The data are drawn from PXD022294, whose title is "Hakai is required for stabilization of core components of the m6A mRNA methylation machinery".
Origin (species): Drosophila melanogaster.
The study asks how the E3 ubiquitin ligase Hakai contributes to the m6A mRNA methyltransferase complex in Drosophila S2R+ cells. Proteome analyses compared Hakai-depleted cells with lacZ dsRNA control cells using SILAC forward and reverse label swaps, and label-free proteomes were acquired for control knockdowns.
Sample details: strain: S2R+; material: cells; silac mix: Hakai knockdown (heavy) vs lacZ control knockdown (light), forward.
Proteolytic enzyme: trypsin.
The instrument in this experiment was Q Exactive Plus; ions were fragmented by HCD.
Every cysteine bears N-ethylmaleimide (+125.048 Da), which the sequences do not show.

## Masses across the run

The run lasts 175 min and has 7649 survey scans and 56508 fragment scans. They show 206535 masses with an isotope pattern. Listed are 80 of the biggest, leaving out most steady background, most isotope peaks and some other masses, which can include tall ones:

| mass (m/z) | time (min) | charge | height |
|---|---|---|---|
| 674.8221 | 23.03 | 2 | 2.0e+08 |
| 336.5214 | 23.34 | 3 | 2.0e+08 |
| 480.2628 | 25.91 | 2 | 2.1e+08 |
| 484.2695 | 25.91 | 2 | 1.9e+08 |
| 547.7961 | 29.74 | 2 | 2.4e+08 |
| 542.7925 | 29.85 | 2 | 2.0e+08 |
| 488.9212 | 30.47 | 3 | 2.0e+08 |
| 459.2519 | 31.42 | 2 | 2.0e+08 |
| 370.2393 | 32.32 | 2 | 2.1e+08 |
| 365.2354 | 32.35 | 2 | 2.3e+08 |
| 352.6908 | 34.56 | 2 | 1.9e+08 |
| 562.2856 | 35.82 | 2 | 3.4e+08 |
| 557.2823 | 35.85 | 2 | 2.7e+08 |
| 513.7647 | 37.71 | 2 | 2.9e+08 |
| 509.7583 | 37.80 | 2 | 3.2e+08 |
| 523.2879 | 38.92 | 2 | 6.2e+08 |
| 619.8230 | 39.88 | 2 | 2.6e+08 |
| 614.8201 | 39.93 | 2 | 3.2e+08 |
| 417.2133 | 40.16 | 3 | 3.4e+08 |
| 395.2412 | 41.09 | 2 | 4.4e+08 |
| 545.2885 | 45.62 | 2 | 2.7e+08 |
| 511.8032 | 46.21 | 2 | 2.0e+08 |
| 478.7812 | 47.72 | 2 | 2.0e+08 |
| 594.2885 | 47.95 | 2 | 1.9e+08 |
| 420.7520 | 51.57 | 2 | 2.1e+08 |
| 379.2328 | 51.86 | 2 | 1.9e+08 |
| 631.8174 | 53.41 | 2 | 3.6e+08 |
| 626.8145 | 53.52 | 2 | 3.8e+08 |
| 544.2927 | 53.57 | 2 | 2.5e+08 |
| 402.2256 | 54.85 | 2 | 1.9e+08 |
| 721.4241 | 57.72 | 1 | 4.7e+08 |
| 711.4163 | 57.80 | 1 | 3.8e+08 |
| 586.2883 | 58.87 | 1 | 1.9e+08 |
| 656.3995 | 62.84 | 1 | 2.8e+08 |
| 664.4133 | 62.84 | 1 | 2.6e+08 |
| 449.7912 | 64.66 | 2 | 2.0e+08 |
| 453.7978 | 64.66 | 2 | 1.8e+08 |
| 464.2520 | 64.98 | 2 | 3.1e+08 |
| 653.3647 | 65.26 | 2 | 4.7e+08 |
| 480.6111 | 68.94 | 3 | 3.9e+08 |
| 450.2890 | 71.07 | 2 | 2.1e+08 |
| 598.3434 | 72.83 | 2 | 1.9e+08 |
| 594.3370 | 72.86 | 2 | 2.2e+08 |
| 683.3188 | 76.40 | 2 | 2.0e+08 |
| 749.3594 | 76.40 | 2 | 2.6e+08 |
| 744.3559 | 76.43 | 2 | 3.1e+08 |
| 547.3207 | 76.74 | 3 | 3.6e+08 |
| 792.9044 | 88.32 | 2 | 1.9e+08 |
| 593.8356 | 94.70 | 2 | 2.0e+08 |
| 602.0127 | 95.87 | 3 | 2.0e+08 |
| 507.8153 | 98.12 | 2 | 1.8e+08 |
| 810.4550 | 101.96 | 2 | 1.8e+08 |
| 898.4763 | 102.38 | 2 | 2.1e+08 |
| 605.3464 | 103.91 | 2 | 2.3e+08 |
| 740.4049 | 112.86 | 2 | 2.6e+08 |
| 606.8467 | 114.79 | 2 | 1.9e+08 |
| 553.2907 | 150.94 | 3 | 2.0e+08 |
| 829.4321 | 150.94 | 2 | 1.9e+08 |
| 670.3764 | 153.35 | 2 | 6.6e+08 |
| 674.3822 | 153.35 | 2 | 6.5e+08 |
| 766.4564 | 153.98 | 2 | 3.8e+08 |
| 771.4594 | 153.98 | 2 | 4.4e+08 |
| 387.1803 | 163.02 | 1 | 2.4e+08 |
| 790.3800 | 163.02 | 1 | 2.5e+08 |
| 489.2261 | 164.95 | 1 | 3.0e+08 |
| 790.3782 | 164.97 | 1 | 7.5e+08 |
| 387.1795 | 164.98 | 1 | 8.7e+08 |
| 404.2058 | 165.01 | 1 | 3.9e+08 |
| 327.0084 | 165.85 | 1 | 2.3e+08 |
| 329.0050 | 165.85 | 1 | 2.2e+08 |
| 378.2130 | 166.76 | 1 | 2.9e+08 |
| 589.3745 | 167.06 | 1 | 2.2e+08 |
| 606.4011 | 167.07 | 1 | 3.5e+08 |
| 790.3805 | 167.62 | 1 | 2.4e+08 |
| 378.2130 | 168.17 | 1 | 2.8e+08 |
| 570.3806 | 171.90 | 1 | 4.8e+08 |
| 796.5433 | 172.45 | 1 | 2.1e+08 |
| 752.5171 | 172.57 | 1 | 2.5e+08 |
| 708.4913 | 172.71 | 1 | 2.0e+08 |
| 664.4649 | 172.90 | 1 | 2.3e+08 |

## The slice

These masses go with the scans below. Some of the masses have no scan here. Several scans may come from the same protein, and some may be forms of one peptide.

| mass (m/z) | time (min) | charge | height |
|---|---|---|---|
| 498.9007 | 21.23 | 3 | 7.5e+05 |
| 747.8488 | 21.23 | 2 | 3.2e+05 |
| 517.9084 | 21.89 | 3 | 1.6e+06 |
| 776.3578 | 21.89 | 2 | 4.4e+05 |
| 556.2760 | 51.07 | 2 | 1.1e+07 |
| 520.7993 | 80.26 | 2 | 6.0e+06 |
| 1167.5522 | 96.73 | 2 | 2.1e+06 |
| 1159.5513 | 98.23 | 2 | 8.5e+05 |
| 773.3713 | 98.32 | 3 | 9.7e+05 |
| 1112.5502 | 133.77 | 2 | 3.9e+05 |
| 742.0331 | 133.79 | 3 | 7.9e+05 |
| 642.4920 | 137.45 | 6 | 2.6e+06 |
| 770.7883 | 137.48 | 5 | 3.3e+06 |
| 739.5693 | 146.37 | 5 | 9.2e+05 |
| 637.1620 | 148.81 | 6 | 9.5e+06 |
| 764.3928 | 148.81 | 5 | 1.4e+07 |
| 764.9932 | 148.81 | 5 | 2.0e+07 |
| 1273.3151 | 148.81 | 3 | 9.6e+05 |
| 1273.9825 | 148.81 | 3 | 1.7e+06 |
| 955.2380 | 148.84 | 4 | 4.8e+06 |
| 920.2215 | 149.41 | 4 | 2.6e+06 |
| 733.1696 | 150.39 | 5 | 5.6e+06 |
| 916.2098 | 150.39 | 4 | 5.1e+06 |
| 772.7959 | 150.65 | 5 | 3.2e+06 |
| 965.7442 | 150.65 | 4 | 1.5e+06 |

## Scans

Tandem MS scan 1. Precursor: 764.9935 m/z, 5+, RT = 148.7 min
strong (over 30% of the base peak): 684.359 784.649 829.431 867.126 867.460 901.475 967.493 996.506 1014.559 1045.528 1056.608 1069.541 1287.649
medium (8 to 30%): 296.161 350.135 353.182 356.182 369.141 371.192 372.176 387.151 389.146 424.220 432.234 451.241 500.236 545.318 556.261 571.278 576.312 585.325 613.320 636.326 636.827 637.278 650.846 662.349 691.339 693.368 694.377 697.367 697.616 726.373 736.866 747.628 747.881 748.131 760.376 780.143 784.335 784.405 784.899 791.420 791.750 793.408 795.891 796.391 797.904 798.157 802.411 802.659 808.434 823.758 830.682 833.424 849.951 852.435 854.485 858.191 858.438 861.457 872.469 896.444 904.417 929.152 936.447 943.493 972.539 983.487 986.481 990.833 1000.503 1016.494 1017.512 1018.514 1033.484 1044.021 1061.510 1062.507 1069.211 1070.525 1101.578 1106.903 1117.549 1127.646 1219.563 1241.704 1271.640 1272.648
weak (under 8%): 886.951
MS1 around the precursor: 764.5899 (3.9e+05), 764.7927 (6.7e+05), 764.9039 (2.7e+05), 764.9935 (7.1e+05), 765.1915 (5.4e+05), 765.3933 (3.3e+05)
Peak labels: {"576.312": "y5+", "691.339": "y6+", "901.475": "y8+", "451.241": "y8++", "1014.559": "y9+", "1127.646": "y10+", "791.420": "y21+++", "829.431": "y22+++", "867.126": "y23+++", "929.152": "y24+++", "967.493": "y25+++", "996.506": "y26+++", "1045.528": "y27+++", "1069.211": "y28+++", "1106.903": "y29+++", "372.176": "b3+", "500.236": "b4+", "613.320": "b5+", "684.359": "b6+", "1033.484": "b9+", "1219.563": "b10+", "585.325": "a5+", "350.135": "internal FSD", "353.182": "internal EQL-H2O", "369.141": "internal EEQ-H2O", "371.192": "internal EQL", "387.151": "internal EEQ", "389.146": "internal SDW", "791.750": "y21+++ 13C", "867.460": "y23+++ 13C", "1069.541": "y28+++ 13C"}
Proposed sequence: LEEQLAFSDWINSNLGHDKDLQHLLPIDSEGKR with an M+3 precursor (prob. 0.85)

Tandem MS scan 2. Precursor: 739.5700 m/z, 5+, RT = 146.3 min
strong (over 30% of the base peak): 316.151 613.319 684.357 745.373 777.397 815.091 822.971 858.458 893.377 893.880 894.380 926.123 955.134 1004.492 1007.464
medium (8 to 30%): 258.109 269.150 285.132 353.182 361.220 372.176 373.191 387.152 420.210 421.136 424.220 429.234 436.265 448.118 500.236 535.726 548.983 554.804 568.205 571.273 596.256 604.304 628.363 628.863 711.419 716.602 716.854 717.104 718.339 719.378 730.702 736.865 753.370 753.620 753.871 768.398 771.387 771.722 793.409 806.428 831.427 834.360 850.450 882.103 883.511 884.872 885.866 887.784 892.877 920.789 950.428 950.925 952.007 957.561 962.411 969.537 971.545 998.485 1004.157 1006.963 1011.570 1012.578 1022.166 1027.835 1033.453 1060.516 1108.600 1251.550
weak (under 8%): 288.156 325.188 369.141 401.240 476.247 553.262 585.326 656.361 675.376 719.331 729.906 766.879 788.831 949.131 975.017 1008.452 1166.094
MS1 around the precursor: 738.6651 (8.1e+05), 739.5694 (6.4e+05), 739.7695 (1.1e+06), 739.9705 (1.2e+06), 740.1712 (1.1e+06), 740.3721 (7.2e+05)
Peak labels: {"420.210": "y4+", "745.373": "y7+", "373.191": "y7++", "858.458": "y8+", "971.545": "y9+", "1108.600": "y10+", "554.804": "y10++", "675.376": "y12++", "777.397": "y21+++", "815.091": "y22+++", "887.784": "y23+++", "926.123": "y24+++", "955.134": "y25+++", "1004.157": "y26+++", "1027.835": "y27+++", "372.176": "b3+", "500.236": "b4+", "613.319": "b5+", "684.357": "b6+", "831.427": "b7+", "1251.550": "b10+", "316.151": "y3-NH3+", "585.326": "a5+", "656.361": "a6+", "369.141": "internal EEQ-H2O", "387.152": "internal EEQ", "421.136": "internal SDW[Dioxidation]", "568.205": "internal FSDW[Dioxidation]", "1004.492": "y26+++ 13C"}
Proposed sequence: LEEQLAFSDW[Dioxidation]INSNLGHDKDLQHLLPIDSEGK (prob. 0.35)

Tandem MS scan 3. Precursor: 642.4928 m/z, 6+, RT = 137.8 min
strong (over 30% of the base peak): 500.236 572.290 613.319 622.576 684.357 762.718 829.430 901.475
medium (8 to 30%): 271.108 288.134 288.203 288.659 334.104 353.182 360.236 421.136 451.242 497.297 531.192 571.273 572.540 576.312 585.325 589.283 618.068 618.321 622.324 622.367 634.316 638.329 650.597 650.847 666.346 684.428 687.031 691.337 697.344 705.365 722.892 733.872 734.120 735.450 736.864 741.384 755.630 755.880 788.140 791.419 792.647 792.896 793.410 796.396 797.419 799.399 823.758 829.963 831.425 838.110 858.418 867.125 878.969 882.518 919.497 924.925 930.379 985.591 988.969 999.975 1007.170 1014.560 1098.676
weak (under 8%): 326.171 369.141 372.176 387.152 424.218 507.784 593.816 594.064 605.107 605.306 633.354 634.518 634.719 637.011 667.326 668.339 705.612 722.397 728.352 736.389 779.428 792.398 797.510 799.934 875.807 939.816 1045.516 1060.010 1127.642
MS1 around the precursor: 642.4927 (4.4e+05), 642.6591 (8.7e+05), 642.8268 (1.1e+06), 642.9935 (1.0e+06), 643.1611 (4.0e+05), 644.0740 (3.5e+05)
Peak labels: {"360.236": "y3+", "576.312": "y5+", "288.659": "y5++", "691.337": "y6+", "901.475": "y8+", "451.242": "y8++", "1014.560": "y9+", "507.784": "y9++", "1127.642": "y10+", "791.419": "y21+++", "829.430": "y22+++", "867.125": "y23+++", "939.816": "y24+++", "1007.170": "y26+++", "372.176": "b3+", "500.236": "b4+", "613.319": "b5+", "684.357": "b6+", "831.425": "b7+", "666.346": "b6-H2O+", "667.326": "b6-NH3+", "585.325": "a5+", "326.171": "internal PID", "369.141": "internal EEQ-H2O", "387.152": "internal EEQ", "421.136": "internal SDW[Dioxidation]"}
Proposed sequence: LEEQLAFSDW[Dioxidation]INSNLGHDKDLQHLLPIDSEGKR (prob. 0.30)

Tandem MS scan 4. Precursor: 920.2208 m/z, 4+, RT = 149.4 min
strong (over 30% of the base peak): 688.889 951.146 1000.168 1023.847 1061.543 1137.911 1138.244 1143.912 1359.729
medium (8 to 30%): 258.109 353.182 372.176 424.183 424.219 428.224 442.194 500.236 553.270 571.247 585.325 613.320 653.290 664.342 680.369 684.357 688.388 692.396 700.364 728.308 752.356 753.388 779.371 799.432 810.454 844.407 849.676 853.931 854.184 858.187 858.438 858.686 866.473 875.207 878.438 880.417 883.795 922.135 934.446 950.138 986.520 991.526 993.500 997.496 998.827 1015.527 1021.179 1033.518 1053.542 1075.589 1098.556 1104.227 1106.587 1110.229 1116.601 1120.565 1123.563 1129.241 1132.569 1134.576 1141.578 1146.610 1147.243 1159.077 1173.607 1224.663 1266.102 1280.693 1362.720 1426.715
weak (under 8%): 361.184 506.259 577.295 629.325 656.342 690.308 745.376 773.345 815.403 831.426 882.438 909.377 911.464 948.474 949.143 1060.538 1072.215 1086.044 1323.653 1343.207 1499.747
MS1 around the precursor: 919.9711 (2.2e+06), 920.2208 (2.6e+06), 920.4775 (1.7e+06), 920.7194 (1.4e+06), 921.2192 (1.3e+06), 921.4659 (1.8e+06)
Peak labels: {"428.224": "y4+", "656.342": "y6+", "753.388": "y7+", "866.473": "y8+", "1173.607": "y21++", "372.176": "b3+", "500.236": "b4+", "613.320": "b5+", "684.357": "b6+", "831.426": "b7+", "585.325": "a5+"}
Proposed sequence: LEEQLAFSDWINSNLGHDK[Label:13C(6)15N(2)]DLQHLLPIDSEGK[Label:13C(6)15N(2)] (prob. 0.90)

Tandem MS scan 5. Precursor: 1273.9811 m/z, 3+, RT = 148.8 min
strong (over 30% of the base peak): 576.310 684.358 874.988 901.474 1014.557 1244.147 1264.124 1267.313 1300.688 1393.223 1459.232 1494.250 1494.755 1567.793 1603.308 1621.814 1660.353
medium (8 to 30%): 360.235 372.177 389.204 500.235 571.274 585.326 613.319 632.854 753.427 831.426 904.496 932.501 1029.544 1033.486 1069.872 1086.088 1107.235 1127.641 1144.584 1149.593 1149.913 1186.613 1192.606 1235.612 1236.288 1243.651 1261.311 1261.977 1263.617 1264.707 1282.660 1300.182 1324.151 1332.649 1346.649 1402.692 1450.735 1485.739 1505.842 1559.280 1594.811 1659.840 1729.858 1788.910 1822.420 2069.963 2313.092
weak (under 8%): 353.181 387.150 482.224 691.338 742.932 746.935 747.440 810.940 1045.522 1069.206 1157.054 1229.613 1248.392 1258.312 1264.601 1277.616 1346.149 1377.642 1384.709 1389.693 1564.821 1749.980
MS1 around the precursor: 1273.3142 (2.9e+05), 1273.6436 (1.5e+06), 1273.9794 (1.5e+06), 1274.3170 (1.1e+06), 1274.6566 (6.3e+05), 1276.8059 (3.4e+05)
Peak labels: {"360.235": "y3+", "576.310": "y5+", "691.338": "y6+", "901.474": "y8+", "1014.557": "y9+", "1127.641": "y10+", "1264.707": "y11+", "632.854": "y11++", "1505.842": "y13+", "753.427": "y13++", "810.940": "y14++", "874.988": "y15++", "932.501": "y16++", "1029.544": "y18++", "1086.088": "y19++", "1186.613": "y21++", "1243.651": "y22++", "1300.182": "y23++", "1393.223": "y24++", "1450.735": "y25++", "1494.250": "y26++", "1567.793": "y27++", "1603.308": "y28++", "1659.840": "y29++", "1149.593": "y30+++", "1192.606": "y31+++", "1235.612": "y32+++", "372.177": "b3+", "500.235": "b4+", "613.319": "b5+", "684.358": "b6+", "831.426": "b7+", "1033.486": "b9+", "1332.649": "b11+", "2069.963": "b18+", "2313.092": "b20+", "1157.054": "b20++", "1277.616": "b22++", "1346.149": "b23++", "1402.692": "b24++", "1459.232": "b25++", "1621.814": "b28++", "1729.858": "b30++", "1822.420": "b32++", "1384.709": "y24-NH3++", "1485.739": "y26-NH3++", "1559.280": "y27-NH3++", "1594.811": "y28-NH3++", "482.224": "b4-H2O+", "585.326": "a5+", "1267.313": "p-H2O+++", "387.150": "internal EEQ", "1244.147": "y22++ 13C", "1300.688": "y23++ 13C", "1346.649": "b23++ 13C", "1494.755": "y26++ 13C", "1660.353": "y29++ 13C"}
Proposed sequence: LEEQLAFSDWINSNLGHDKDLQHLLPIDSEGKR with an M+2 precursor (prob. 0.99)

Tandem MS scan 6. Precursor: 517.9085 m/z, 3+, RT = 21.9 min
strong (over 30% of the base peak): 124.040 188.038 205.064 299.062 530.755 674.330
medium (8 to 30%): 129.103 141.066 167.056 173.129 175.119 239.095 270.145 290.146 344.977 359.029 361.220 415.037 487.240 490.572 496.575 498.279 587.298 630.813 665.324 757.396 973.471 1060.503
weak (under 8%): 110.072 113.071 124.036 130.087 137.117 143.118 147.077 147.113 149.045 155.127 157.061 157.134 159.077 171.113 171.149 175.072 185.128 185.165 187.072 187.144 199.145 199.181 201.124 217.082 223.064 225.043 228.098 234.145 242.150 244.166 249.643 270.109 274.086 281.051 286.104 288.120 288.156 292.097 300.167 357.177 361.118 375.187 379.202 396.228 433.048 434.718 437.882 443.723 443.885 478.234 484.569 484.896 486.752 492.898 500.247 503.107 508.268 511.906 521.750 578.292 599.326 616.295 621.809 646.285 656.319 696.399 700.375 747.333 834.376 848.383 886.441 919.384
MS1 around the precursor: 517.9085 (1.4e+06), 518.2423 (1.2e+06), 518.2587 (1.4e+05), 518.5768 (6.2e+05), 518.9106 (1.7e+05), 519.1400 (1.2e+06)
Peak labels: {"175.119": "y1+", "361.220": "y3+", "498.279": "y4+", "249.643": "y4++", "599.326": "y5+", "300.167": "y5++", "700.375": "y6+", "757.396": "y7+", "379.202": "y7++", "886.441": "y8+", "443.723": "y8++", "973.471": "y9+", "487.240": "y9++", "1060.503": "y10+", "530.755": "y10++", "587.298": "y11++", "630.813": "y12++", "674.330": "y13++", "205.064": "b2+", "292.097": "b3+", "434.718": "y8-H2O++", "478.234": "y9-H2O++", "521.750": "y10-H2O++", "578.292": "y11-H2O++", "621.809": "y12-H2O++", "665.324": "y13-H2O++", "141.066": "b2-CH4SO+", "228.098": "b3-CH4SO+", "274.086": "b3-H2O+", "361.118": "b4-H2O+", "496.575": "p-CH4SO+++", "511.906": "p-H2O+++", "270.109": "internal EGT-H2O", "270.145": "internal SSI-H2O", "288.120": "internal EGT", "288.156": "internal SSI", "375.187": "internal SSIS", "110.072": "immonium H"}
Proposed sequence: GM[Oxidation]SSISSEGTTHSVR (prob. 0.99)

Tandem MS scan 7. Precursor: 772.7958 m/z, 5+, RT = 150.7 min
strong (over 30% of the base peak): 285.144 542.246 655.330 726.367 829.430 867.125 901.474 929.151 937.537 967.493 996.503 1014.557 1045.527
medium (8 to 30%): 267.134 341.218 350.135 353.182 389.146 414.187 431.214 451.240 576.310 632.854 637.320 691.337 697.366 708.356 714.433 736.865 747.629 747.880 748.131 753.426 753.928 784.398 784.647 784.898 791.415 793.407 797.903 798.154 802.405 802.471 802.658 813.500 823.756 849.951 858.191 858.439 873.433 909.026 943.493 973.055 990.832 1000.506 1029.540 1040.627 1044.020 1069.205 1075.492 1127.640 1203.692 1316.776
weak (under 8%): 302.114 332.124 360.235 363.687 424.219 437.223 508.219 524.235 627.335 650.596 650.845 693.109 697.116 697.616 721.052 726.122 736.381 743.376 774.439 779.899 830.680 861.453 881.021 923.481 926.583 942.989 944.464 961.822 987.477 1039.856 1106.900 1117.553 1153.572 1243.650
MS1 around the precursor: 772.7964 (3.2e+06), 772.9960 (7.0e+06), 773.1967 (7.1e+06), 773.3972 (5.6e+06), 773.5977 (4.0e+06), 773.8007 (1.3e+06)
Peak labels: {"360.235": "y3+", "576.310": "y5+", "691.337": "y6+", "901.474": "y8+", "451.240": "y8++", "1014.557": "y9+", "1127.640": "y10+", "632.854": "y11++", "753.426": "y13++", "1029.540": "y18++", "791.415": "y21+++", "1243.650": "y22++", "829.430": "y22+++", "867.125": "y23+++", "929.151": "y24+++", "967.493": "y25+++", "996.503": "y26+++", "1045.527": "y27+++", "1069.205": "y28+++", "1106.900": "y29+++", "285.144": "b2+", "414.187": "b3+", "542.246": "b4+", "655.330": "b5+", "726.367": "b6+", "873.433": "b7+", "1075.492": "b9+", "267.134": "b2-H2O+", "524.235": "b4-H2O+", "637.320": "b5-H2O+", "708.356": "b6-H2O+", "627.335": "a5+", "302.114": "internal DW", "332.124": "internal FSD-H2O", "350.135": "internal FSD", "389.146": "internal SDW", "753.928": "y13++ 13C"}
Proposed sequence: [Acetyl]-LEEQLAFSDWINSNLGHDKDLQHLLPIDSEGKR (prob. 0.85)

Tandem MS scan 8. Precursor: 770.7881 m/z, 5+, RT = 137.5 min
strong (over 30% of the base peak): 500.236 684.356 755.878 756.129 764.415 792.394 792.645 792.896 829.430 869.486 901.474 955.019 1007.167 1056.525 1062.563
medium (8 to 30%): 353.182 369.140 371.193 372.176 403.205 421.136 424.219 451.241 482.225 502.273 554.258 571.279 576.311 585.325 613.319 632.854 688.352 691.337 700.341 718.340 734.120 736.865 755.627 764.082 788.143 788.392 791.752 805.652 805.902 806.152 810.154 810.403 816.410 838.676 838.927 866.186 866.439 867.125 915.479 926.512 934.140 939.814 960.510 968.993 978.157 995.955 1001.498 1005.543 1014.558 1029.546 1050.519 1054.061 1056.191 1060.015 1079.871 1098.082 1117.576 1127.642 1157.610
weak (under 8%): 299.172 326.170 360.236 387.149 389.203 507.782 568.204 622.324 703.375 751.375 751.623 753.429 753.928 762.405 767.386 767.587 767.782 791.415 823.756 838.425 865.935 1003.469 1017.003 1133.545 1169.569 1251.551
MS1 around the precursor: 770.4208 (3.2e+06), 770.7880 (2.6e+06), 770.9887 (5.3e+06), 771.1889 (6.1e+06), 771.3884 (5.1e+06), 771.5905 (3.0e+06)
Against scan 7, the neutral mass is about 10.04 Da lighter. Recurring here: scan 7's y9+, y10+, y11++, y13++, y18++, y21+++, y22+++ and y23+++.
Peak labels: {"360.236": "y3+", "576.311": "y5+", "691.337": "y6+", "901.474": "y8+", "451.241": "y8++", "1014.558": "y9+", "507.782": "y9++", "1127.642": "y10+", "632.854": "y11++", "753.429": "y13++", "1029.546": "y18++", "762.405": "y20+++", "791.415": "y21+++", "829.430": "y22+++", "867.125": "y23+++", "939.814": "y24+++", "978.157": "y25+++", "1007.167": "y26+++", "1056.191": "y27+++", "1079.871": "y28+++", "372.176": "b3+", "500.236": "b4+", "613.319": "b5+", "684.356": "b6+", "1251.551": "b10+", "482.225": "b4-H2O+", "585.325": "a5+", "767.386": "p-NH3^5", "326.170": "internal PID", "353.182": "internal EQL-H2O", "369.140": "internal EEQ-H2O", "371.193": "internal EQL", "387.149": "internal EEQ", "421.136": "internal SDW[Dioxidation]", "568.204": "internal FSDW[Dioxidation]", "753.928": "y13++ 13C", "767.587": "p-NH3^5 13C", "767.782": "p-NH3^5 13C2", "791.752": "y21+++ 13C", "1056.525": "y27+++ 13C"}
Proposed sequence: LEEQLAFSDW[Dioxidation]INSNLGHDKDLQHLLPIDSEGKR (prob. 0.80)

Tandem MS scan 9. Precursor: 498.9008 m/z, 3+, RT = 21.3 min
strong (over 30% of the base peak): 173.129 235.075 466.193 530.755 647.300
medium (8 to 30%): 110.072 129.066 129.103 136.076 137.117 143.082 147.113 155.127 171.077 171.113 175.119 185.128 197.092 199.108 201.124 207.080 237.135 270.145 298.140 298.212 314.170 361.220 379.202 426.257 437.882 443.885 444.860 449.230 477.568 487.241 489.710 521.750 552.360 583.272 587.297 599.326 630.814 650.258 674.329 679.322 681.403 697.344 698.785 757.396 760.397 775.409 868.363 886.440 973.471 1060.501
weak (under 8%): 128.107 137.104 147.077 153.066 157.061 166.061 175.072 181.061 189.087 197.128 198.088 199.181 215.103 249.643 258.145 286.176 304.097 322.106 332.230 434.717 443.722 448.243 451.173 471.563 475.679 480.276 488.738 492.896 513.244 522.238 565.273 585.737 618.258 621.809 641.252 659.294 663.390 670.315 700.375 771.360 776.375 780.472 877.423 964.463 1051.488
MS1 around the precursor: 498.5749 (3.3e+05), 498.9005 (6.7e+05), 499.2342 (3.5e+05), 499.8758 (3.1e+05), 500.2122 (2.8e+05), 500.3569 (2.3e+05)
Relative to scan 6, this peptide measures about 57.02 Da lighter. Recurring here: scan 6's y8++, y9+, y9++, y10+, y10++, y11++, y12++ and y13++. Shifted by that mass: scan 6's b3+ to 235.075 (b2+ here).
Peak labels: {"175.119": "y1+", "361.220": "y3+", "249.643": "y4++", "599.326": "y5+", "700.375": "y6+", "757.396": "y7+", "379.202": "y7++", "886.440": "y8+", "443.722": "y8++", "973.471": "y9+", "487.241": "y9++", "1060.501": "y10+", "530.755": "y10++", "587.297": "y11++", "630.814": "y12++", "674.329": "y13++", "235.075": "b2+", "322.106": "b3+", "434.717": "y8-H2O++", "521.750": "y10-H2O++", "522.238": "y10-NH3++", "621.809": "y12-H2O++", "171.077": "b2-CH4SO+", "304.097": "b3-H2O+", "207.080": "a2+", "477.568": "p-CH4SO+++", "492.896": "p-H2O+++", "110.072": "immonium H"}
Proposed sequence: M[Oxidation]SSISSEGTTHSVR (prob. 0.99)

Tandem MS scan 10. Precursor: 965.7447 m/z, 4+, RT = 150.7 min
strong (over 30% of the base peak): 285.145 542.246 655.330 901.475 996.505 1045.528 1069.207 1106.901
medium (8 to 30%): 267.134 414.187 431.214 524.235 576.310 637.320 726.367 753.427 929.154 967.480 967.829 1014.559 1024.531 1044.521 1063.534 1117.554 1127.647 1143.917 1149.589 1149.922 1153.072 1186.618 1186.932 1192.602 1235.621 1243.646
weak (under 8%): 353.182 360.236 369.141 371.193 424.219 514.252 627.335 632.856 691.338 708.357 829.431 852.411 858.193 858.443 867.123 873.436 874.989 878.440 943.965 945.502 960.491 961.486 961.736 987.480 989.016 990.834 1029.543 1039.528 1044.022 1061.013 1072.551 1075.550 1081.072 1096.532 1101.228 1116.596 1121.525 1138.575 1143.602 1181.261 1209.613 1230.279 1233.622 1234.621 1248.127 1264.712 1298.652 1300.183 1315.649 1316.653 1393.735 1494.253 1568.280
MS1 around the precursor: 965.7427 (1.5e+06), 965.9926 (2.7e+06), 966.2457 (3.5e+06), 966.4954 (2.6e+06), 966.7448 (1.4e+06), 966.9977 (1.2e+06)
Same neutral mass as scan 7, in a different charge state and at about the same time. Recurring here: scan 7's y22++, y22+++, y23+++, y24+++, y26+++, y27+++, y28+++ and y29+++.
Peak labels: {"360.236": "y3+", "576.310": "y5+", "691.338": "y6+", "901.475": "y8+", "1014.559": "y9+", "1127.647": "y10+", "1264.712": "y11+", "632.856": "y11++", "753.427": "y13++", "874.989": "y15++", "1029.543": "y18++", "1186.618": "y21++", "1243.646": "y22++", "829.431": "y22+++", "1300.183": "y23++", "867.123": "y23+++", "929.154": "y24+++", "1494.253": "y26++", "996.505": "y26+++", "1045.528": "y27+++", "1069.207": "y28+++", "1106.901": "y29+++", "1149.589": "y30+++", "1192.602": "y31+++", "1235.621": "y32+++", "285.145": "b2+", "414.187": "b3+", "542.246": "b4+", "655.330": "b5+", "726.367": "b6+", "873.436": "b7+", "267.134": "b2-H2O+", "524.235": "b4-H2O+", "637.320": "b5-H2O+", "708.357": "b6-H2O+", "514.252": "a4+", "627.335": "a5+", "961.486": "p-NH3++++", "353.182": "internal EQL-H2O", "371.193": "internal EQL", "961.736": "p-NH3++++ 13C", "1149.922": "y30+++ 13C"}
Proposed sequence: [Acetyl]-LEEQLAFSDWINSNLGHDKDLQHLLPIDSEGKR (prob. 0.85)

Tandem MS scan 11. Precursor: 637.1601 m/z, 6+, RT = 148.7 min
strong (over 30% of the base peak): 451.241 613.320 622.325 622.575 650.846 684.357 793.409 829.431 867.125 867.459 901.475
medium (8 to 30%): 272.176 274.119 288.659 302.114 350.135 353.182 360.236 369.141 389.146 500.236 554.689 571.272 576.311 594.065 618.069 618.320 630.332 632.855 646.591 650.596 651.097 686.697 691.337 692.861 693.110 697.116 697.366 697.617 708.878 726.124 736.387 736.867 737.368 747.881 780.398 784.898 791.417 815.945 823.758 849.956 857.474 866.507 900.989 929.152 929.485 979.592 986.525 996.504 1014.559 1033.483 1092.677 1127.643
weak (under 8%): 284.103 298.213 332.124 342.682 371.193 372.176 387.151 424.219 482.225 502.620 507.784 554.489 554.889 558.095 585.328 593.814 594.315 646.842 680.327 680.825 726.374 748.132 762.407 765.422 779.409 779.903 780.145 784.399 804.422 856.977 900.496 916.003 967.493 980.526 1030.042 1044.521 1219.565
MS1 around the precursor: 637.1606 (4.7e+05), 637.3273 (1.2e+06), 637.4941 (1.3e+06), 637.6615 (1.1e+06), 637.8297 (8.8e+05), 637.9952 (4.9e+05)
Against scan 7, this peptide measures about 42.03 Da lighter. The peaks in common include scan 7's y10+, y11++, y21+++, y22+++, y23+++, y24+++, y25+++ and y26+++. Moved by the same mass: that scan's b6+ to 684.357, b9+ to 1033.483.
Peak labels: {"360.236": "y3+", "576.311": "y5+", "288.659": "y5++", "691.337": "y6+", "804.422": "y7+", "901.475": "y8+", "451.241": "y8++", "1014.559": "y9+", "507.784": "y9++", "1127.643": "y10+", "632.855": "y11++", "502.620": "y13+++", "686.697": "y18+++", "762.407": "y20+++", "791.417": "y21+++", "829.431": "y22+++", "867.125": "y23+++", "929.152": "y24+++", "967.493": "y25+++", "996.504": "y26+++", "372.176": "b3+", "500.236": "b4+", "613.320": "b5+", "684.357": "b6+", "1033.483": "b9+", "1219.565": "b10+", "482.225": "b4-H2O+", "585.328": "a5+", "332.124": "internal FSD-H2O", "350.135": "internal FSD", "353.182": "internal EQL-H2O", "369.141": "internal EEQ-H2O", "371.193": "internal EQL", "387.151": "internal EEQ", "389.146": "internal SDW", "867.459": "y23+++ 13C", "929.485": "y24+++ 13C"}
Proposed sequence: LEEQLAFSDWINSNLGHDKDLQHLLPIDSEGKR (prob. 0.99)

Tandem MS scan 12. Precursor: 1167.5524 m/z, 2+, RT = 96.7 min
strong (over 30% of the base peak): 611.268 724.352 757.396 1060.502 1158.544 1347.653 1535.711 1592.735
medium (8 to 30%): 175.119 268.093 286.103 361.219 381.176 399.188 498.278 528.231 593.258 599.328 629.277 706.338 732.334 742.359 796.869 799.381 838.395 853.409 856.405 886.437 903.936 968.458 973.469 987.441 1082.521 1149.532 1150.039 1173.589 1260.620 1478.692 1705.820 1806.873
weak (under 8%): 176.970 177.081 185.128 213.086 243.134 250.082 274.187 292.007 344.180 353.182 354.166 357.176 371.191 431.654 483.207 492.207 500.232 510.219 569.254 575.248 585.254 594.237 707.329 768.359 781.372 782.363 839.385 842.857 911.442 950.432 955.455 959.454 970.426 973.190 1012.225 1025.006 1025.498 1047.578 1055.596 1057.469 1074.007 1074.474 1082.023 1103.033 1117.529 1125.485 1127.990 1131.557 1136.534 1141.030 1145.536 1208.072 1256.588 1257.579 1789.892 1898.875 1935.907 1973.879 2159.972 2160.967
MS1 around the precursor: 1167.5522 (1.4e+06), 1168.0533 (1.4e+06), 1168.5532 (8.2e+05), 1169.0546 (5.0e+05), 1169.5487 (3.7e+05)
Relative to scan 6, this peptide measures about 782.39 Da heavier. Recurring here: that scan's y1+, y3+, y4+, y5+, y7+, y8+, y9+ and y10+. Moved by the same mass: that scan's b2+ to 987.441 (b9+ here), b3+ to 1074.474 (b10+ here).
Peak labels: {"175.119": "y1+", "274.187": "y2+", "361.219": "y3+", "498.278": "y4+", "599.328": "y5+", "757.396": "y7+", "886.437": "y8+", "973.469": "y9+", "1060.502": "y10+", "1173.589": "y11+", "1260.620": "y12+", "1347.653": "y13+", "1478.692": "y14+", "1535.711": "y15+", "768.359": "y15++", "1592.735": "y16+", "796.869": "y16++", "1705.820": "y17+", "853.409": "y17++", "1806.873": "y18+", "903.936": "y18++", "1935.907": "y19+", "968.458": "y19++", "1025.006": "y20++", "1082.023": "y21++", "286.103": "b2+", "399.188": "b3+", "528.231": "b4+", "629.277": "b5+", "742.359": "b6+", "799.381": "b7+", "856.405": "b8+", "987.441": "b9+", "1074.474": "b10+", "1973.879": "b19+", "2159.972": "b21+", "955.455": "y9-H2O+", "959.454": "y19-H2O++", "268.093": "b2-H2O+", "381.176": "b3-H2O+", "510.219": "b4-H2O+", "611.268": "b5-H2O+", "724.352": "b6-H2O+", "781.372": "b7-H2O+", "782.363": "b7-NH3+", "838.395": "b8-H2O+", "839.385": "b8-NH3+", "970.426": "b9-NH3+", "1256.588": "b12-H2O+", "371.191": "a3+", "500.232": "a4+", "1158.544": "p-H2O++", "243.134": "internal LE", "344.180": "internal LET", "357.176": "internal NLE", "1082.521": "y21++ 13C", "2160.967": "b21+ 13C"}
Proposed sequence: [Acetyl]-ENLETLGGMSSISSEGTTHSVR (prob. 0.85)

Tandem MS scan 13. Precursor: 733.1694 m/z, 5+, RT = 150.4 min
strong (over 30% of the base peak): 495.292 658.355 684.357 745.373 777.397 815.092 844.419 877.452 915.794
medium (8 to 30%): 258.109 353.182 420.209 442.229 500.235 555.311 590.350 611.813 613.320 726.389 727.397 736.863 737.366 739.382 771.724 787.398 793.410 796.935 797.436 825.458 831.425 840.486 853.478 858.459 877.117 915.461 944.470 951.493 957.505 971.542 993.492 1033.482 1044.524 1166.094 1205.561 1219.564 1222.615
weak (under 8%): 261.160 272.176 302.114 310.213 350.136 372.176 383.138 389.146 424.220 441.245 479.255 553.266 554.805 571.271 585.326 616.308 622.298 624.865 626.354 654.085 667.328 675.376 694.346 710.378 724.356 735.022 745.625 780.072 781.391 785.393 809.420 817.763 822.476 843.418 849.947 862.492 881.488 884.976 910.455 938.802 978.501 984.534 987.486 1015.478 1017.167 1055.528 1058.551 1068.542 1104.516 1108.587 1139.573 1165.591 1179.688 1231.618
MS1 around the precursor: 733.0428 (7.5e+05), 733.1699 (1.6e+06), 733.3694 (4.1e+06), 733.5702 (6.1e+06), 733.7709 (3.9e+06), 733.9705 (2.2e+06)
Against scan 4, this peptide measures about 16.04 Da lighter. Shared peaks include scan 4's b3+, b4+, b5+, b6+ and b7+. Moved by the same mass, divided by the ion's charge: that scan's y21++ to 1165.591.
Peak labels: {"420.209": "y4+", "745.373": "y7+", "858.459": "y8+", "971.542": "y9+", "554.805": "y10++", "675.376": "y12++", "796.935": "y14++", "951.493": "y17++", "710.378": "y19+++", "739.382": "y20+++", "1165.591": "y21++", "777.397": "y21+++", "815.092": "y22+++", "877.117": "y23+++", "915.461": "y24+++", "944.470": "y25+++", "993.492": "y26+++", "1017.167": "y27+++", "372.176": "b3+", "500.235": "b4+", "613.320": "b5+", "684.357": "b6+", "831.425": "b7+", "1033.482": "b9+", "1219.564": "b10+", "667.328": "b6-NH3+", "1015.478": "b9-H2O+", "585.326": "a5+", "258.109": "internal EQ", "302.114": "internal DW", "350.136": "internal FSD", "389.146": "internal SDW", "442.229": "internal EQLA", "797.436": "y14++ 13C", "877.452": "y23+++ 13C", "915.794": "y24+++ 13C", "1166.094": "y21++ 13C"}
Proposed sequence: LEEQLAFSDWINSNLGHDKDLQHLLPIDSEGK (prob. 0.99)

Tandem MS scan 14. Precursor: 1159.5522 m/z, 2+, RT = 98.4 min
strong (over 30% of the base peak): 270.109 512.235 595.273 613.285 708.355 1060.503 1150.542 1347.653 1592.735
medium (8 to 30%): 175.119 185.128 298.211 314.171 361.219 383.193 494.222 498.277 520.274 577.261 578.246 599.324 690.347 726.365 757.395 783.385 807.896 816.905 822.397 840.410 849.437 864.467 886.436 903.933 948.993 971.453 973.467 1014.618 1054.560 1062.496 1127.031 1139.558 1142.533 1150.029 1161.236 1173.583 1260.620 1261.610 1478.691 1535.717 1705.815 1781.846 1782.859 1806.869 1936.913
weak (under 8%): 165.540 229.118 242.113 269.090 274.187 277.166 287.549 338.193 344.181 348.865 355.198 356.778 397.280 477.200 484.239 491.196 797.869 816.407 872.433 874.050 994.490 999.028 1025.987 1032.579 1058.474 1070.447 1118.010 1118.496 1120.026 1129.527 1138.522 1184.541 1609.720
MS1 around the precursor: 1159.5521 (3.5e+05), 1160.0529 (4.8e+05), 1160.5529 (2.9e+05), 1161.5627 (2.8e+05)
Compared with scan 12, the neutral mass is about 16.00 Da lighter. Recurring here: that scan's y12+, y13+, y14+, y15+, y16+, y17+, y18+ and y18++. Shifted by that mass: that scan's b2+ to 270.109, b3+ to 383.193, b4+ to 512.235, b5+ to 613.285, b6+ to 726.365.
Peak labels: {"175.119": "y1+", "274.187": "y2+", "361.219": "y3+", "498.277": "y4+", "599.324": "y5+", "757.395": "y7+", "886.436": "y8+", "973.467": "y9+", "1060.503": "y10+", "1173.583": "y11+", "1260.620": "y12+", "1347.653": "y13+", "1478.691": "y14+", "1535.717": "y15+", "1592.735": "y16+", "1705.815": "y17+", "1806.869": "y18+", "903.933": "y18++", "270.109": "b2+", "383.193": "b3+", "512.235": "b4+", "613.285": "b5+", "726.365": "b6+", "783.385": "b7+", "840.410": "b8+", "971.453": "b9+", "1058.474": "b10+", "494.222": "b4-H2O+", "595.273": "b5-H2O+", "708.355": "b6-H2O+", "822.397": "b8-H2O+", "242.113": "a2+", "355.198": "a3+", "484.239": "a4+", "1150.542": "p-H2O++", "344.181": "internal LET"}
Proposed sequence: [Delta:H(2)C(2)]-ENLETLGGMSSISSEGTTHSVR (prob. 0.90)

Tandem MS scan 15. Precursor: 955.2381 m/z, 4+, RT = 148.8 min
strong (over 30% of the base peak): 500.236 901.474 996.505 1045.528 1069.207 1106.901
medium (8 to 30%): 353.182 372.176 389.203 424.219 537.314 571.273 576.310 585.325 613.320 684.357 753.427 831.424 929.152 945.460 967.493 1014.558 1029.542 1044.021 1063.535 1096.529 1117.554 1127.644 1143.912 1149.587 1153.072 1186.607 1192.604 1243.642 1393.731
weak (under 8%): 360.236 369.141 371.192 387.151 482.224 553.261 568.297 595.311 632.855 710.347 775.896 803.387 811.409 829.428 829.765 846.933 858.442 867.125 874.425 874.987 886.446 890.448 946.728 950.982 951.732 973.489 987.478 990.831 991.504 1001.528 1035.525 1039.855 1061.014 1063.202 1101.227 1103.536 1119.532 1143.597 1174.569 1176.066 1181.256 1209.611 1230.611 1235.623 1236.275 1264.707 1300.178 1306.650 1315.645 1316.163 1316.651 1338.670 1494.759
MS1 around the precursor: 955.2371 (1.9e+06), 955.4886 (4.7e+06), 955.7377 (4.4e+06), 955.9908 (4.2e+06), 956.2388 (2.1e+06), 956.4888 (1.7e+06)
The same neutral mass as scan 11, in a different charge state and at about the same time. The peaks in common include scan 11's y9+, y10+, y11++, y22+++, y23+++, y24+++, y25+++ and y26+++.
Peak labels: {"360.236": "y3+", "576.310": "y5+", "901.474": "y8+", "1014.558": "y9+", "1127.644": "y10+", "1264.707": "y11+", "632.855": "y11++", "753.427": "y13++", "874.987": "y15++", "1029.542": "y18++", "1243.642": "y22++", "829.428": "y22+++", "1300.178": "y23++", "867.125": "y23+++", "929.152": "y24+++", "967.493": "y25+++", "996.505": "y26+++", "1045.528": "y27+++", "1069.207": "y28+++", "1106.901": "y29+++", "1149.587": "y30+++", "1192.604": "y31+++", "1235.623": "y32+++", "372.176": "b3+", "500.236": "b4+", "613.320": "b5+", "684.357": "b6+", "831.424": "b7+", "482.224": "b4-H2O+", "595.311": "b5-H2O+", "585.325": "a5+", "950.982": "p-NH3++++", "353.182": "internal EQL-H2O", "369.141": "internal EEQ-H2O", "371.192": "internal EQL", "387.151": "internal EEQ", "829.765": "y22+++ 13C"}
Proposed sequence: LEEQLAFSDWINSNLGHDKDLQHLLPIDSEGKR (prob. 0.99)

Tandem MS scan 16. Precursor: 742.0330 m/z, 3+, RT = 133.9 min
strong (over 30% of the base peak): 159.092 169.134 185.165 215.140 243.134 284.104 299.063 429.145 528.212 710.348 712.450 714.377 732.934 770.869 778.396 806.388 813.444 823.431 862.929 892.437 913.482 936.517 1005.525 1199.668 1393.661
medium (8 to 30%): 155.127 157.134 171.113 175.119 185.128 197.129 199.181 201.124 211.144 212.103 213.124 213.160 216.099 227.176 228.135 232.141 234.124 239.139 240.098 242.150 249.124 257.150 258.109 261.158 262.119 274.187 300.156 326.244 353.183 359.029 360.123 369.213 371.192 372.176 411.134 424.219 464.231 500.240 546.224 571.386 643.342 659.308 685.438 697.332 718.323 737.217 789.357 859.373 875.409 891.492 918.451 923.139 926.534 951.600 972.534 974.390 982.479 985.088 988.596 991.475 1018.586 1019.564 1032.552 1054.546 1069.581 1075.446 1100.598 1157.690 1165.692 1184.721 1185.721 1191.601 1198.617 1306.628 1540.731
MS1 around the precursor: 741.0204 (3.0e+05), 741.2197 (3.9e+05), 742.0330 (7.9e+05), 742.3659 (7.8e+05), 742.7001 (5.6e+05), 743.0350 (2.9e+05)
Peak labels: {"155.127": "y1+", "464.231": "y4+", "778.396": "y7+", "892.437": "y8+", "1005.525": "y9+", "1191.601": "y10+", "1306.628": "y11+", "1393.661": "y12+", "697.332": "y12++", "1540.731": "y13+", "770.869": "y13++", "806.388": "y14++", "862.929": "y15++", "991.475": "y17++", "243.134": "b2+", "372.176": "b3+", "500.240": "b4+", "918.451": "b8+", "875.409": "y8-NH3+", "982.479": "y17-H2O++", "215.140": "a2+", "353.183": "internal EQL-H2O", "371.192": "internal EQL", "159.092": "immonium W"}
Proposed sequence: LEEQLAFSDWINSNLGHDK[Label:13C(6)15N(2)] (prob. 0.99)

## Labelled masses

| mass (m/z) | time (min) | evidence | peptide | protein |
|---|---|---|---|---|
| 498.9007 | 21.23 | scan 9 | M[Oxidation]SSISSEGTTHSVR | Fim |
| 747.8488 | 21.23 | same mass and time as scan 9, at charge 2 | M[Oxidation]SSISSEGTTHSVR | Fim |
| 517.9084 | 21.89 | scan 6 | GM[Oxidation]SSISSEGTTHSVR | Fim |
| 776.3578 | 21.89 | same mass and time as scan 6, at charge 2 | GM[Oxidation]SSISSEGTTHSVR | Fim |
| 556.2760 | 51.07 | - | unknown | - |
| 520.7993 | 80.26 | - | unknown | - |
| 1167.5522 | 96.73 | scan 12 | [Acetyl]-ENLETLGGMSSISSEGTTHSVR | Fim |
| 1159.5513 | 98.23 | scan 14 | [Delta:H(2)C(2)]-ENLETLGGMSSISSEGTTHSVR | Fim |
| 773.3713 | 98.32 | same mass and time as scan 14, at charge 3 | [Delta:H(2)C(2)]-ENLETLGGMSSISSEGTTHSVR | Fim |
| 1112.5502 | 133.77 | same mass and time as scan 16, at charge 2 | LEEQLAFSDWINSNLGHDK[Label:13C(6)15N(2)] | Fim |
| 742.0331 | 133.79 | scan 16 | LEEQLAFSDWINSNLGHDK[Label:13C(6)15N(2)] | Fim |
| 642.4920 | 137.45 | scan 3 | LEEQLAFSDW[Dioxidation]INSNLGHDKDLQHLLPIDSEGKR (only a guess) | Fim, if the peptide is right |
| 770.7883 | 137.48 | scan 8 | LEEQLAFSDW[Dioxidation]INSNLGHDKDLQHLLPIDSEGKR (uncertain) | Fim, if the peptide is right |
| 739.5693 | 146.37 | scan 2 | LEEQLAFSDW[Dioxidation]INSNLGHDKDLQHLLPIDSEGK (only a guess) | Fim, if the peptide is right |
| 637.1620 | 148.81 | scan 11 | LEEQLAFSDWINSNLGHDKDLQHLLPIDSEGKR | Fim |
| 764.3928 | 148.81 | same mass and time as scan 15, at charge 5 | LEEQLAFSDWINSNLGHDKDLQHLLPIDSEGKR | Fim |
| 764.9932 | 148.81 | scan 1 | LEEQLAFSDWINSNLGHDKDLQHLLPIDSEGKR with an M+3 precursor | Fim |
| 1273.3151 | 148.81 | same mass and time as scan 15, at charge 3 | LEEQLAFSDWINSNLGHDKDLQHLLPIDSEGKR | Fim |
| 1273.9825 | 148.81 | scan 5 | LEEQLAFSDWINSNLGHDKDLQHLLPIDSEGKR with an M+2 precursor | Fim |
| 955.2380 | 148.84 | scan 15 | LEEQLAFSDWINSNLGHDKDLQHLLPIDSEGKR | Fim |
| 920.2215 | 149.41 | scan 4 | LEEQLAFSDWINSNLGHDK[Label:13C(6)15N(2)]DLQHLLPIDSEGK[Label:13C(6)15N(2)] | Fim |
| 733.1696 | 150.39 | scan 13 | LEEQLAFSDWINSNLGHDKDLQHLLPIDSEGK | Fim |
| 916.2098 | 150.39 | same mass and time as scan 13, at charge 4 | LEEQLAFSDWINSNLGHDKDLQHLLPIDSEGK | Fim |
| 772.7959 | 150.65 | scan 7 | [Acetyl]-LEEQLAFSDWINSNLGHDKDLQHLLPIDSEGKR | Fim |
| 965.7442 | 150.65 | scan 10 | [Acetyl]-LEEQLAFSDWINSNLGHDKDLQHLLPIDSEGKR | Fim |

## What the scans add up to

- Scans 1, 4, 5, 6, 7, 9, 10, 11, 12, 13, 14, 15 and 16: 6 peptides of Fimbrin (Fim, O61604). These scans cover residues 103-157 of its 640 residues. Scans 2, 3 and 8 may belong here too.